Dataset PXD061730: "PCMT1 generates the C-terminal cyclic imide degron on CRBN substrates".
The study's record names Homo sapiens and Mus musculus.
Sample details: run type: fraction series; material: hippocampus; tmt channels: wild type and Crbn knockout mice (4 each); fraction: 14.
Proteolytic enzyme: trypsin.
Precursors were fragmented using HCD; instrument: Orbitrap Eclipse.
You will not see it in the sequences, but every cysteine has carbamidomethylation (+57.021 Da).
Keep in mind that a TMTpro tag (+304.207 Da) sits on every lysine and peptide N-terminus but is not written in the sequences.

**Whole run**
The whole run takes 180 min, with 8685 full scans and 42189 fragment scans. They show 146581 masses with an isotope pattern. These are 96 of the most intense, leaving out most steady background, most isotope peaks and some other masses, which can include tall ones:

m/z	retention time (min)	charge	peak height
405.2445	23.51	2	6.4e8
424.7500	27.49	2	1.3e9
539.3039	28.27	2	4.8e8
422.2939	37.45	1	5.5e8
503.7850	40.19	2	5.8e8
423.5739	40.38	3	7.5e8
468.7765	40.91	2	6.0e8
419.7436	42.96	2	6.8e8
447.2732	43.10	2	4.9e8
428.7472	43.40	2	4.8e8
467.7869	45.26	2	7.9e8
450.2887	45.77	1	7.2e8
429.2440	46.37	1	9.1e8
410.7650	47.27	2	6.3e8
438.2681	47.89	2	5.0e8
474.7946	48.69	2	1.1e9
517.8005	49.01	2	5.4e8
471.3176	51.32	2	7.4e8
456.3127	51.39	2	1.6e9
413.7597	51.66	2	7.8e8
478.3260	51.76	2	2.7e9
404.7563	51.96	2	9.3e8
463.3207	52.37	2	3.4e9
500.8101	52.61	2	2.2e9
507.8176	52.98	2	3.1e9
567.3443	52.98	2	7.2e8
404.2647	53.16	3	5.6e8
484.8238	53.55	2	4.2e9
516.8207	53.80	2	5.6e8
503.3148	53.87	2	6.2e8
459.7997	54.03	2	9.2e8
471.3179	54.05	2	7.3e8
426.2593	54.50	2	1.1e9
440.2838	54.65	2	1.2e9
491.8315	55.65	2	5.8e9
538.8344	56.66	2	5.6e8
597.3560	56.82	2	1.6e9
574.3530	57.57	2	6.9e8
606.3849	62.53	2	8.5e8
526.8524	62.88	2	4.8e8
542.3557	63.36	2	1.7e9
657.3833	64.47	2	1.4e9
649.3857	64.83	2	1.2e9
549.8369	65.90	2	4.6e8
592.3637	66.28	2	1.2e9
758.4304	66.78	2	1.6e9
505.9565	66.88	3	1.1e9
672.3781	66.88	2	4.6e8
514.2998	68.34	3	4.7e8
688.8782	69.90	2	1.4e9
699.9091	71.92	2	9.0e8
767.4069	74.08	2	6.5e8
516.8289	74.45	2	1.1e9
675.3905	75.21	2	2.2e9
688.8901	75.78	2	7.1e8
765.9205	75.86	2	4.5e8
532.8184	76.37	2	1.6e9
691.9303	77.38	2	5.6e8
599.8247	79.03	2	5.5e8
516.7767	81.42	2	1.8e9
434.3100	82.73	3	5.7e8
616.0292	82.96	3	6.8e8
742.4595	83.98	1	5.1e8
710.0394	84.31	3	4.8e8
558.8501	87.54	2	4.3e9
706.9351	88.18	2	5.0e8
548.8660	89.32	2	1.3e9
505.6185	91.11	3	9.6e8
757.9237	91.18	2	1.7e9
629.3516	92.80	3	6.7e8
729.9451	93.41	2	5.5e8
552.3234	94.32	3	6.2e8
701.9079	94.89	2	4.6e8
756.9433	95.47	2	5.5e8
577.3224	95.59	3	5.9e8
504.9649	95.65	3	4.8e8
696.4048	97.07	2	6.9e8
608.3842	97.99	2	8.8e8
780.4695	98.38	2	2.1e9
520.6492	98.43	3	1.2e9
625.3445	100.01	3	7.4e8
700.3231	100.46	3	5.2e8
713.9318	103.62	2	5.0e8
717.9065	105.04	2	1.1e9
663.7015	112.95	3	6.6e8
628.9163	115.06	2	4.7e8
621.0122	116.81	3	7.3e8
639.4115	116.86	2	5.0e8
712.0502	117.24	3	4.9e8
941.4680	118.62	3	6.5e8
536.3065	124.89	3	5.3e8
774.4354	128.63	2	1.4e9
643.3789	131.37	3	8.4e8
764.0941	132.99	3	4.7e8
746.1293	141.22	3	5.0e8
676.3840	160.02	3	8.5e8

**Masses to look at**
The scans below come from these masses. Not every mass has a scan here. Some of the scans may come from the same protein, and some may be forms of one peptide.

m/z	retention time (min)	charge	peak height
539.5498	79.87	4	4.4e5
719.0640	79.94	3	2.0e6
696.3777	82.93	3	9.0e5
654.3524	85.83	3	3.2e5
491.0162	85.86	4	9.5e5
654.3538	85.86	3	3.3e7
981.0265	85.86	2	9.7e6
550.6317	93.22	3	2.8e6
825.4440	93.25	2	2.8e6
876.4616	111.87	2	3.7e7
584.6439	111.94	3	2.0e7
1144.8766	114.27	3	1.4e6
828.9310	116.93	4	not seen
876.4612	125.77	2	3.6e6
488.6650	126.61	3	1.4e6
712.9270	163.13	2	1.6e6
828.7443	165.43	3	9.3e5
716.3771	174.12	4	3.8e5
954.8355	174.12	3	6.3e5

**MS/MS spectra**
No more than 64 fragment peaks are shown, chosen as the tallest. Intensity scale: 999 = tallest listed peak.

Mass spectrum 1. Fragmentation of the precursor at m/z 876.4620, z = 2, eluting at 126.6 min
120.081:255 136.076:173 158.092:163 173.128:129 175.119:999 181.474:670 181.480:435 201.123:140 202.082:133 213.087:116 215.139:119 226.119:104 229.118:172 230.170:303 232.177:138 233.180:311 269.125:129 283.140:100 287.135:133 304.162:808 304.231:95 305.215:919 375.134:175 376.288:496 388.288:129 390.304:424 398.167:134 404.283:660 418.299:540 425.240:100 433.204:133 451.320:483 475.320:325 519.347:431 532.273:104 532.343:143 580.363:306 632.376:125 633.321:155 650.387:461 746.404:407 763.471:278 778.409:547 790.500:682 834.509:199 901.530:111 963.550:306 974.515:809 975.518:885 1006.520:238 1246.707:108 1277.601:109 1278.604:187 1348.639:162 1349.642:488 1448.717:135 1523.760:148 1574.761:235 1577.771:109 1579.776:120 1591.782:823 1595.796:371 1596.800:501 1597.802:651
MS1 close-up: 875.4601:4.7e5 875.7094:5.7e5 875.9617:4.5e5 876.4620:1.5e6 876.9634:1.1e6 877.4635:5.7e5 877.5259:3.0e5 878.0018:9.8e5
Assignments: 175.119 is y1, 304.162 is y2, 433.204 is y3, 532.273 is y4, 633.321 is y5, 746.404 is y6, 974.515 is y8, 1277.601 is y11, 1348.639 is y12, 404.283 is b1, 475.320 is b2, 532.343 is b3, 778.409 is b5, 1006.520 is b7, 158.092 is y1-NH3, 287.135 is y2-NH3, 376.288 is a1, 375.134 is AGMD internal, 305.215 is whole tag, 975.518 is y8 13C
Interpretation: VAGMDVELTVEER (firm, 99%)

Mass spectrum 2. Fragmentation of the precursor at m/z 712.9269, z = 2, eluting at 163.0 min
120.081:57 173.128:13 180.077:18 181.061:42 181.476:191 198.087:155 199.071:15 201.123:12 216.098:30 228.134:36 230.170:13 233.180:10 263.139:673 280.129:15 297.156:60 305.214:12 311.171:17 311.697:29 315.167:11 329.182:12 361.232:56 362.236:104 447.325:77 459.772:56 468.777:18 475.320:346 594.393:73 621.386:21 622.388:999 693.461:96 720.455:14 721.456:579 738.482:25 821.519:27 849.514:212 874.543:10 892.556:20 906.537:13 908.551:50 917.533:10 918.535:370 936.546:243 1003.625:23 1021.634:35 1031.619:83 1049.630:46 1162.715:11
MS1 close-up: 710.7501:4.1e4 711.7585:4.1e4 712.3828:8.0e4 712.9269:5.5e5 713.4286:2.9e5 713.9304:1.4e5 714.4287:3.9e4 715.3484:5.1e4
Assignments: 263.139 is y2, 362.236 is b1, 475.320 is b2, 622.388 is b3, 721.456 is b4, 849.514 is b5, 936.546 is b6, 1049.630 is b7, 1162.715 is b8, 918.535 is b6-H2O, 1031.619 is b7-H2O, 447.325 is a2, 594.393 is a3, 693.461 is a4, 821.519 is a5, 908.551 is a6, 1021.634 is a7, 173.128 is SL-CO internal, 198.087 is QS-H2O internal, 201.123 is SL internal, 216.098 is QS internal, 228.134 is VQ internal, 297.156 is VQS-H2O internal, 311.171 is QSL-H2O internal, 315.167 is VQS internal, 329.182 is QSL internal, 120.081 is F immonium, 305.214 is whole tag
Interpretation: GIFVQSLIPF (firm, 99%)

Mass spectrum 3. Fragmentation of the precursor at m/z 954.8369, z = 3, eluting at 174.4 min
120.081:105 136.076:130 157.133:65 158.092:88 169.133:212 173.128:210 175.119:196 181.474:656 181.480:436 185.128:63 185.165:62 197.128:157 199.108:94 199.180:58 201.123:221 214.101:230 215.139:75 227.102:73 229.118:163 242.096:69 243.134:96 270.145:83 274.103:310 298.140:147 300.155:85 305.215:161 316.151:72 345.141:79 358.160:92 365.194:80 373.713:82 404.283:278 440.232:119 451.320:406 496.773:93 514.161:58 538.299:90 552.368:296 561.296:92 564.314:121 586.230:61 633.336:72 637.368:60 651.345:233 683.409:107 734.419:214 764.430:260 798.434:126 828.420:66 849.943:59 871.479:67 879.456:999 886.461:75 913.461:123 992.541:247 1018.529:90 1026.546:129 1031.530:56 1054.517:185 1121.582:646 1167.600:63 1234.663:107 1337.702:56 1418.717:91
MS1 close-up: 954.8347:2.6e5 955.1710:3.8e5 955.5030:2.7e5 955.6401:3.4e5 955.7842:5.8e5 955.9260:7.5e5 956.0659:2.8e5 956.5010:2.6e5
Assignments: 451.320 is y1, 552.368 is y2, 683.409 is y3, 798.434 is y4, 913.461 is y5, 1026.546 is y6, 404.283 is b1, 564.314 is b2, 651.345 is b3, 764.430 is b4, 879.456 is b5, 992.541 is b6, 1121.582 is b7, 1234.663 is b8, 633.336 is b3-H2O, 1418.717 is b10-H2O, 173.128 is SI-CO internal, 201.123 is SI internal, 215.139 is LE-CO internal, 229.118 is ID internal, 243.134 is LE internal, 298.140 is SID-H2O internal, 316.151 is SID internal, 358.160 is DLE internal, 305.215 is whole tag
Interpretation: VCSIDLEIDSLSSLLDDMTK (firm, 99%)

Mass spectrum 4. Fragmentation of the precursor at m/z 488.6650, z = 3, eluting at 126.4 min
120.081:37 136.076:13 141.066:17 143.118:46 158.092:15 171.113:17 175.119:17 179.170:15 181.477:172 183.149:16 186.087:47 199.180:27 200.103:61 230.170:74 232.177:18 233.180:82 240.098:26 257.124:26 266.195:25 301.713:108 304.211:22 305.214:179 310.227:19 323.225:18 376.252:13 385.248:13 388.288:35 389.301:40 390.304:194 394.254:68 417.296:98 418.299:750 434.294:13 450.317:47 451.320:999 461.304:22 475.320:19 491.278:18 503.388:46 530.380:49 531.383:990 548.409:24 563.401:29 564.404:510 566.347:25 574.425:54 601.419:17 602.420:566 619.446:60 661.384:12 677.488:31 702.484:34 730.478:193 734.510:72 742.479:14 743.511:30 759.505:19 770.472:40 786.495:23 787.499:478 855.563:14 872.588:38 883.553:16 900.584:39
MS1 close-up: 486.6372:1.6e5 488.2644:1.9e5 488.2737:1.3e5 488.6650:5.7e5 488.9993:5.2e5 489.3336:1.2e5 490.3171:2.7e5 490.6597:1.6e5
Assignments: 451.320 is y1, 564.404 is y2, 677.488 is y3, 734.510 is y4, 418.299 is b1, 531.383 is b2, 602.420 is b3, 730.478 is b4, 787.499 is b5, 900.584 is b6, 434.294 is y1-NH3, 770.472 is b5-NH3, 883.553 is b6-NH3, 390.304 is a1, 503.388 is a2, 574.425 is a3, 702.484 is a4, 759.505 is a5, 872.588 is a6, 143.118 is GL-CO internal, 158.092 is QG-CO internal, 171.113 is GL internal, 186.087 is QG internal, 200.103 is AQ internal, 257.124 is AQG internal, 305.214 is whole tag
Interpretation: LLAQGLIK (fair, 75%); alternatively IIAQGLIK (speculative, 10%); alternatively IIAQGLLK (speculative, 10%)
Mass alone cannot separate the I and L versions.

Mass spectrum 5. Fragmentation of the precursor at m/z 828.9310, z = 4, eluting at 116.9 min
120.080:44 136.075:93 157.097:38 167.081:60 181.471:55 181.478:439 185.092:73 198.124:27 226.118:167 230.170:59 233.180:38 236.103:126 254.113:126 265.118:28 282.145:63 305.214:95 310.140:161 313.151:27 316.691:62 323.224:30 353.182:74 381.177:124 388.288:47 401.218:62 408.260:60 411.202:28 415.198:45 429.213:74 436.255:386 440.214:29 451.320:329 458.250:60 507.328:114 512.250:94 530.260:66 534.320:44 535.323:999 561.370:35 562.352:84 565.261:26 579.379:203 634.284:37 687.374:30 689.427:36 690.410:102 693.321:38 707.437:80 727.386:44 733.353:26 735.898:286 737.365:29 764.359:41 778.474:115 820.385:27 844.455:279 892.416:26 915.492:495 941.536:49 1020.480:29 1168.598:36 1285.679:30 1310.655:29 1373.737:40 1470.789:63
Assignments: 451.320 is y1, 579.379 is y2, 707.437 is y3, 778.474 is y4, 941.536 is y5, 1373.737 is y9, 687.374 is y9(2+), 1470.789 is y10, 735.898 is y10(2+), 436.255 is b1, 535.323 is b2, 844.455 is b5, 915.492 is b6, 1285.679 is b10, 561.370 is y2-H2O, 562.352 is y2-NH3, 689.427 is y3-H2O, 690.410 is y3-NH3, 727.386 is y10-NH3(2+), 1168.598 is b9-H2O, 408.260 is a1, 507.328 is a2, 157.097 is PS-CO internal, 167.081 is PS-H2O internal, 185.092 is PS internal, 198.124 is PQ-CO internal, 226.118 is PQ internal, 265.118 is TY internal, 282.145 is PPS internal, 310.140 is PPD internal, 313.151 is SPQ internal, 381.177 is PPDA internal, 429.213 is PPSF internal, 530.260 is PPSFT internal, 565.261 is PPDAPS internal, 693.321 is PPSFTY internal, 120.080 is F immonium, 136.075 is Y immonium, 305.214 is whole tag
Interpretation: MVPPDAPSSVSTGSPQPPSFTYAQQK (good, 90%)

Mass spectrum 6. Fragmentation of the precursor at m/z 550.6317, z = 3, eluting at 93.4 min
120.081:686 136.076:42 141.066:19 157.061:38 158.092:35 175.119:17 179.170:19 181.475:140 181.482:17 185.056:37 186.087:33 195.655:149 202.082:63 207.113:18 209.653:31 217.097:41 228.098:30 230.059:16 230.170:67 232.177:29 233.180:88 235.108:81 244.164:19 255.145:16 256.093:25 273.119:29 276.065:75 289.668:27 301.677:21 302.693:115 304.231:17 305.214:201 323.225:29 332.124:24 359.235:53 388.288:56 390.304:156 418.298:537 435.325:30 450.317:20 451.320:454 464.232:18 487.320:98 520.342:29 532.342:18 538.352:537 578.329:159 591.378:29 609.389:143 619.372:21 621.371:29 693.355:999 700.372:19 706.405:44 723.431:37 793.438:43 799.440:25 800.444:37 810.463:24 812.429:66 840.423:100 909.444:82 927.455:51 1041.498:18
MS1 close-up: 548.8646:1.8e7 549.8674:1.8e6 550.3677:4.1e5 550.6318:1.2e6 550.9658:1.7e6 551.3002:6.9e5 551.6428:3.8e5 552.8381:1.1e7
Assignments: 451.320 is y1, 538.352 is y2, 609.389 is y3, 723.431 is y4, 810.463 is y5, 418.298 is b1, 578.329 is b2, 693.355 is b3, 840.423 is b4, 927.455 is b5, 1041.498 is b6, 520.342 is y2-H2O, 591.378 is y3-H2O, 706.405 is y4-NH3, 793.438 is y5-NH3, 909.444 is b5-H2O, 390.304 is a1, 812.429 is a4, 158.092 is NA-CO internal, 186.087 is NA internal, 202.082 is SN internal, 207.113 is FS-CO internal, 217.097 is FS-H2O internal, 235.108 is FS internal, 273.119 is SNA internal, 276.065 is CD internal, 120.081 is F immonium, 305.214 is whole tag
Interpretation: ICDFSNASK (firm, 99%)

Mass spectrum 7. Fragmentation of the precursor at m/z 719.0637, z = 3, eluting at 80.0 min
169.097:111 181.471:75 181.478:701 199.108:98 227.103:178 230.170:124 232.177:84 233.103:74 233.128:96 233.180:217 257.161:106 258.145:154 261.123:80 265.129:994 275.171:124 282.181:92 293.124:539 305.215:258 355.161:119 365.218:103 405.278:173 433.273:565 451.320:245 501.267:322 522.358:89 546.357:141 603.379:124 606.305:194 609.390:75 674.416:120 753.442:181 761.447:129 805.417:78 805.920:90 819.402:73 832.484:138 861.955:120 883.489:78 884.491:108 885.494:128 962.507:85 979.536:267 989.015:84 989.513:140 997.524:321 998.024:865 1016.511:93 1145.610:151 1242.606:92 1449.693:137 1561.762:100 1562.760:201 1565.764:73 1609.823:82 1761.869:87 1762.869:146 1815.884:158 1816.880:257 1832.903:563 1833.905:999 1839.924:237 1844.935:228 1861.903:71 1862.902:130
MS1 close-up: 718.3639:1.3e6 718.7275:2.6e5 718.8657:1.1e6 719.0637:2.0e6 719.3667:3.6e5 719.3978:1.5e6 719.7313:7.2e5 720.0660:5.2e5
Assignments: 451.320 is y1, 522.358 is y2, 609.390 is y3, 753.442 is y5, 979.536 is y7, 1609.823 is y14, 805.417 is y14(2+), 861.955 is y15(2+), 433.273 is b1, 546.357 is b2, 603.379 is b3, 674.416 is b4, 761.447 is b5, 832.484 is b6, 962.507 is y7-NH3, 405.278 is a1, 305.215 is whole tag, 805.920 is y14(2+) 13C
Interpretation: QLGASAMGRPEGSSAK (firm, 99%)

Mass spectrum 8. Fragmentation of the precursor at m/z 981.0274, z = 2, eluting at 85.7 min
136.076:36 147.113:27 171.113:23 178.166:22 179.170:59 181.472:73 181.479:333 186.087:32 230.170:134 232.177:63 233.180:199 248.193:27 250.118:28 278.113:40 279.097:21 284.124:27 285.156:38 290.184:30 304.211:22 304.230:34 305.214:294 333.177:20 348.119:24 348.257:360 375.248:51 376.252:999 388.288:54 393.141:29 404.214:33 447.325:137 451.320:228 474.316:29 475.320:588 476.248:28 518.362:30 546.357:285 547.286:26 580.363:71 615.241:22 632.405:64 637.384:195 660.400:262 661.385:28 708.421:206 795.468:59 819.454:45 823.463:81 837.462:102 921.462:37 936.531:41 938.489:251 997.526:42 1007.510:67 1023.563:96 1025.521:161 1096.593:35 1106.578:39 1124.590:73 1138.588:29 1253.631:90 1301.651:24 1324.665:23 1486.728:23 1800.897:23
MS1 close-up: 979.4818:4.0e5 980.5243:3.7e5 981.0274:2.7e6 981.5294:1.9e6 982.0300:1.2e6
Assignments: 451.320 is y1, 580.363 is y2, 637.384 is y3, 708.421 is y4, 837.462 is y5, 936.531 is y6, 1023.563 is y7, 1138.588 is y8, 1301.651 is y9, 1486.728 is y11, 376.252 is b1, 475.320 is b2, 546.357 is b3, 660.400 is b4, 823.463 is b5, 938.489 is b6, 1025.521 is b7, 1124.590 is b8, 1253.631 is b9, 1324.665 is b10, 819.454 is y5-H2O, 921.462 is b6-NH3, 1007.510 is b7-H2O, 1106.578 is b8-H2O, 348.257 is a1, 447.325 is a2, 518.362 is a3, 632.405 is a4, 795.468 is a5, 997.526 is a7, 1096.593 is a8, 171.113 is VA internal, 186.087 is AN internal, 250.118 is NY-CO internal, 278.113 is NY internal, 279.097 is YD internal, 285.156 is VAN internal, 393.141 is NYD internal, 136.076 is Y immonium, 305.214 is whole tag
Interpretation: AVANYDSVEAGEK (firm, 99%)

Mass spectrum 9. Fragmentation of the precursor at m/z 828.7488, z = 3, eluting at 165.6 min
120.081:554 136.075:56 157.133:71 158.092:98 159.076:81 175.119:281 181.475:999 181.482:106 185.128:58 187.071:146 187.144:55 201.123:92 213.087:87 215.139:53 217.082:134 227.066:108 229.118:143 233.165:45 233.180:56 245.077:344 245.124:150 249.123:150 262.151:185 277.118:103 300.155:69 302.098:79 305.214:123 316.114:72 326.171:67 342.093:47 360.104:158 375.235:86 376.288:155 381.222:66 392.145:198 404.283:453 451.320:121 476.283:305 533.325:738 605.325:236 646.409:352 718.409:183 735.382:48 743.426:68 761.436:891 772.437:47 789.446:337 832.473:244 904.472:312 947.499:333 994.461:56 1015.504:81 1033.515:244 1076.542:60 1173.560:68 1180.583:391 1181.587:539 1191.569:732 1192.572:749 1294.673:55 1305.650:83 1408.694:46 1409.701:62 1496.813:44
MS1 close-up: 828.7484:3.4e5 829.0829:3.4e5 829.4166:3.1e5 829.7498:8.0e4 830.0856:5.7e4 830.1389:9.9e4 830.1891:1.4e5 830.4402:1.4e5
Assignments: 175.119 is y1, 262.151 is y2, 375.235 is y3, 476.283 is y4, 605.325 is y5, 718.409 is y6, 789.446 is y7, 904.472 is y8, 1033.515 is y9, 1180.583 is y10, 1408.694 is y12, 404.283 is b1, 533.325 is b2, 646.409 is b3, 761.436 is b4, 832.473 is b5, 947.499 is b6, 1076.542 is b7, 1191.569 is b8, 158.092 is y1-NH3, 245.124 is y2-NH3, 1015.504 is y9-H2O, 743.426 is b4-H2O, 1173.560 is b8-H2O, 376.288 is a1, 157.133 is AL-CO internal, 159.076 is DA-CO internal, 185.128 is AL internal, 187.071 is DA internal, 187.144 is TI-CO internal, 201.123 is IS internal, 215.139 is TI internal, 217.082 is DE-CO internal, 227.066 is DE-H2O internal, 229.118 is LD internal, 245.077 is DE internal, 249.123 is FE-CO internal, 277.118 is FE internal, 300.155 is LDA internal, 302.098 is DAD internal, 316.114 is ADE internal, 342.093 is DED-H2O internal, 360.104 is DED internal, 392.145 is FED internal, 120.081 is F immonium, 305.214 is whole tag, 1181.587 is y10 13C, 1192.572 is b8 13C, 1409.701 is y12 13C
Interpretation: VELDADEDIFEDALETISR (firm, 99%)

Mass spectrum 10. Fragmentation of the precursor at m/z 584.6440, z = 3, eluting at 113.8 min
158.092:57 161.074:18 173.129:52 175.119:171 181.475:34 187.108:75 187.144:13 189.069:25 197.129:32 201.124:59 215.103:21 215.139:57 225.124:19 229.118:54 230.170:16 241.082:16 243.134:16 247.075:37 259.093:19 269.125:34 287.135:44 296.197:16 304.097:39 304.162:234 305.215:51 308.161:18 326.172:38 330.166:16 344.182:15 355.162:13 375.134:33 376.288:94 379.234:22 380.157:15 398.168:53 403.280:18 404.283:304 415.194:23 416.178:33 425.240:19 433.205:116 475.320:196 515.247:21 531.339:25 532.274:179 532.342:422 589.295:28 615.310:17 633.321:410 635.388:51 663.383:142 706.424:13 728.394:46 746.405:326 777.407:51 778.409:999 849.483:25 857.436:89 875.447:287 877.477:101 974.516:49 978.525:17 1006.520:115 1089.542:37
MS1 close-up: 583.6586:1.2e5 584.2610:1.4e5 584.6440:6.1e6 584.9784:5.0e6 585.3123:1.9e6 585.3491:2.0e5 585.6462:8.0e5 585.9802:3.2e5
Same neutral mass as scan 1, in a different charge state, but 13 min earlier. The peaks in common include that scan's b7, y1, y2, y3, y4, y5, y6 and y8.
Assignments: 175.119 is y1, 304.162 is y2, 433.205 is y3, 532.274 is y4, 633.321 is y5, 746.405 is y6, 875.447 is y7, 974.516 is y8, 1089.542 is y9, 404.283 is b1, 475.320 is b2, 532.342 is b3, 663.383 is b4, 778.409 is b5, 877.477 is b6, 1006.520 is b7, 158.092 is y1-NH3, 287.135 is y2-NH3, 415.194 is y3-H2O, 416.178 is y3-NH3, 515.247 is y4-NH3, 615.310 is y5-H2O, 308.161 is y5-H2O(2+), 728.394 is y6-H2O, 857.436 is y7-H2O, 376.288 is a1, 635.388 is a4, 849.483 is a6, 978.525 is a7, 161.074 is GM-CO internal, 173.129 is TV-CO internal, 187.108 is DV-CO internal, 187.144 is LT-CO internal, 189.069 is GM internal, 197.129 is LT-H2O internal, 201.124 is TV internal, 215.103 is DV internal, 215.139 is LT internal, 225.124 is EL-H2O internal, 229.118 is VE internal, 241.082 is EE-H2O internal, 243.134 is EL internal, 247.075 is MD internal, 259.093 is EE internal, 304.097 is GMD internal, 326.172 is ELT-H2O internal, 330.166 is TVE internal, 344.182 is ELT internal, 375.134 is AGMD internal, 305.215 is whole tag
Interpretation: VAGMDVELTVEER (firm, 99%)

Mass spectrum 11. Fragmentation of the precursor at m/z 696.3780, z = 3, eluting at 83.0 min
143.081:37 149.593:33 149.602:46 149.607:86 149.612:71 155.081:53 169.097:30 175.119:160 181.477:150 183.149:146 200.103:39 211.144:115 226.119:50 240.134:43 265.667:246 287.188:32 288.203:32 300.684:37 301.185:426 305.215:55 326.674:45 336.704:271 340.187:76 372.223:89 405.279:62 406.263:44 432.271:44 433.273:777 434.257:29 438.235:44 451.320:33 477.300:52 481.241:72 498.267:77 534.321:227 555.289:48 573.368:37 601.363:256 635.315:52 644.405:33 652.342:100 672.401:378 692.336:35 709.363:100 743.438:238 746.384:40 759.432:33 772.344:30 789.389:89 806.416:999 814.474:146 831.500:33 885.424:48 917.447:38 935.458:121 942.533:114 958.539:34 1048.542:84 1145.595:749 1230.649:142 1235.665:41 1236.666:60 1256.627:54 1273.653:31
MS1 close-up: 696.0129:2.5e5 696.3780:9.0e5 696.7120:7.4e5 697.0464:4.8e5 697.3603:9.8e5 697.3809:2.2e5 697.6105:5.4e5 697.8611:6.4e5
Assignments: 175.119 is y1, 498.267 is y4, 555.289 is y5, 652.342 is y6, 326.674 is y6(2+), 709.363 is y7, 806.416 is y8, 935.458 is y9, 1048.542 is y10, 1145.595 is y11, 1273.653 is y12, 433.273 is b1, 601.363 is b3, 672.401 is b4, 743.438 is b5, 814.474 is b6, 942.533 is b7, 481.241 is y4-NH3, 635.315 is y6-NH3, 692.336 is y7-NH3, 789.389 is y8-NH3, 917.447 is y9-H2O, 1256.627 is y12-NH3, 405.279 is a1, 573.368 is a3, 644.405 is a4, 143.081 is AA internal, 155.081 is PG internal, 169.097 is PA internal, 183.149 is PL-CO internal, 200.103 is AQ internal, 211.144 is PL internal, 226.119 is QP internal, 240.134 is PAA internal, 340.187 is PLE internal, 305.215 is whole tag
Interpretation: QPAAAAQPLEPGPGPPER (firm, 99%)

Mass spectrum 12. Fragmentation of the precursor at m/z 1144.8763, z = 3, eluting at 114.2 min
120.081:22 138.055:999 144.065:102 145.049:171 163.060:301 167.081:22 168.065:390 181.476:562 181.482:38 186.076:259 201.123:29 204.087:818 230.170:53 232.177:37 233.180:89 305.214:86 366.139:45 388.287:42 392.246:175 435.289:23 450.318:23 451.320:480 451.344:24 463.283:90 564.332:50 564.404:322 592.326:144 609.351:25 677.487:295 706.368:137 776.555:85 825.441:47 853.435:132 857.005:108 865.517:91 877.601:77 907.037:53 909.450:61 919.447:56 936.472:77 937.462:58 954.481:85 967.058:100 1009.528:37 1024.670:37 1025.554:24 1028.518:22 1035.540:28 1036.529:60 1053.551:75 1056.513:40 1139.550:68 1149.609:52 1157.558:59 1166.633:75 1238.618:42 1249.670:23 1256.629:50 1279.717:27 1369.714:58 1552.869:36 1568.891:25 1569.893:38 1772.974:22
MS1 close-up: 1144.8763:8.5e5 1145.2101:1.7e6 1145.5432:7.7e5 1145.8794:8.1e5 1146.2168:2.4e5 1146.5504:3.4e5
Assignments: 451.320 is y1, 564.404 is y2, 677.487 is y3, 776.555 is y4, 877.601 is y5, 1024.670 is y6, 392.246 is b1, 463.283 is b2, 592.326 is b3, 706.368 is b4, 853.435 is b5, 954.481 is b6, 1053.551 is b7, 1166.633 is b8, 1279.717 is b9, 936.472 is b6-H2O, 937.462 is b6-NH3, 1035.540 is b7-H2O, 1036.529 is b7-NH3, 1149.609 is b8-NH3, 435.289 is a2, 564.332 is a3, 825.441 is a5, 1025.554 is a7, 138.055 is HexNAc fragment oxonium, 144.065 is HexNAc fragment oxonium, 168.065 is HexNAc-2H2O oxonium, 186.076 is HexNAc-H2O oxonium, 204.087 is HexNAc oxonium, 366.139 is HexHexNAc oxonium, 865.517 is Y0(2+), 967.058 is Y1(2+), 201.123 is TV internal, 120.081 is F immonium, 305.214 is whole tag
Interpretation: SAEN(HexNAc2Hex8)FTVLIK (good, 90%)

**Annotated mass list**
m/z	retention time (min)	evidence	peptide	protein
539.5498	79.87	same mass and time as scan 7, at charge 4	QLGASAMGRPEGSSAK	Ttc39b
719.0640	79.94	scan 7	QLGASAMGRPEGSSAK	Ttc39b
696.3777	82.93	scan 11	QPAAAAQPLEPGPGPPER	Kctd2
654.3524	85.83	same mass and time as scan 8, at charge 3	AVANYDSVEAGEK	Hsd17b4
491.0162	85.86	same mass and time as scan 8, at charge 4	AVANYDSVEAGEK	Hsd17b4
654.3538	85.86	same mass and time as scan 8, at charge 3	AVANYDSVEAGEK	Hsd17b4
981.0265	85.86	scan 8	AVANYDSVEAGEK	Hsd17b4
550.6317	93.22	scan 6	ICDFSNASK	Hsd17b4
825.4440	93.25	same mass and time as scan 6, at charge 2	ICDFSNASK	Hsd17b4
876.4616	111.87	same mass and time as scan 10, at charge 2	VAGMDVELTVEER	Ywhae
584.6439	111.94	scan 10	VAGMDVELTVEER	Ywhae
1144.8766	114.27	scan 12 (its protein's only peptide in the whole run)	SAEN(HexNAc2Hex8)FTVLIK	P2rx7 (rests on one peptide)
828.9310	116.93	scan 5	MVPPDAPSSVSTGSPQPPSFTYAQQK	Zyx
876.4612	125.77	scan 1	VAGMDVELTVEER	Ywhae
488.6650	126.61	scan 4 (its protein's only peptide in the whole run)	LLAQGLIK (I or L uncertain)	Lars2 (or a close relative) (rests on one peptide)
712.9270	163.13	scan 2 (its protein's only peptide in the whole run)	GIFVQSLIPF	Hsdl1 (rests on one peptide)
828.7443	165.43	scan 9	VELDADEDIFEDALETISR	Ttc39b
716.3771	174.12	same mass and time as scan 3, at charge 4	VCSIDLEIDSLSSLLDDMTK	Zyx
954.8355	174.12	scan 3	VCSIDLEIDSLSSLLDDMTK	Zyx

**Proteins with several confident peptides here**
- Scans 3 and 5: 2 peptides of Zyxin (Zyx, Q62523). These scans cover residues 142-161 and 287-312 of its 564 residues.
- Scans 6 and 8: 2 peptides of Peroxisomal multifunctional enzyme type 2 (Hsd17b4, P51660). These scans cover residues 69-81 and 276-284 of its 735 residues.
- Scans 7 and 9: 2 peptides of Tetratricopeptide repeat protein 39B (Ttc39b, Q8BYY4). These scans cover residues 8-26 and 49-64 of its 617 residues.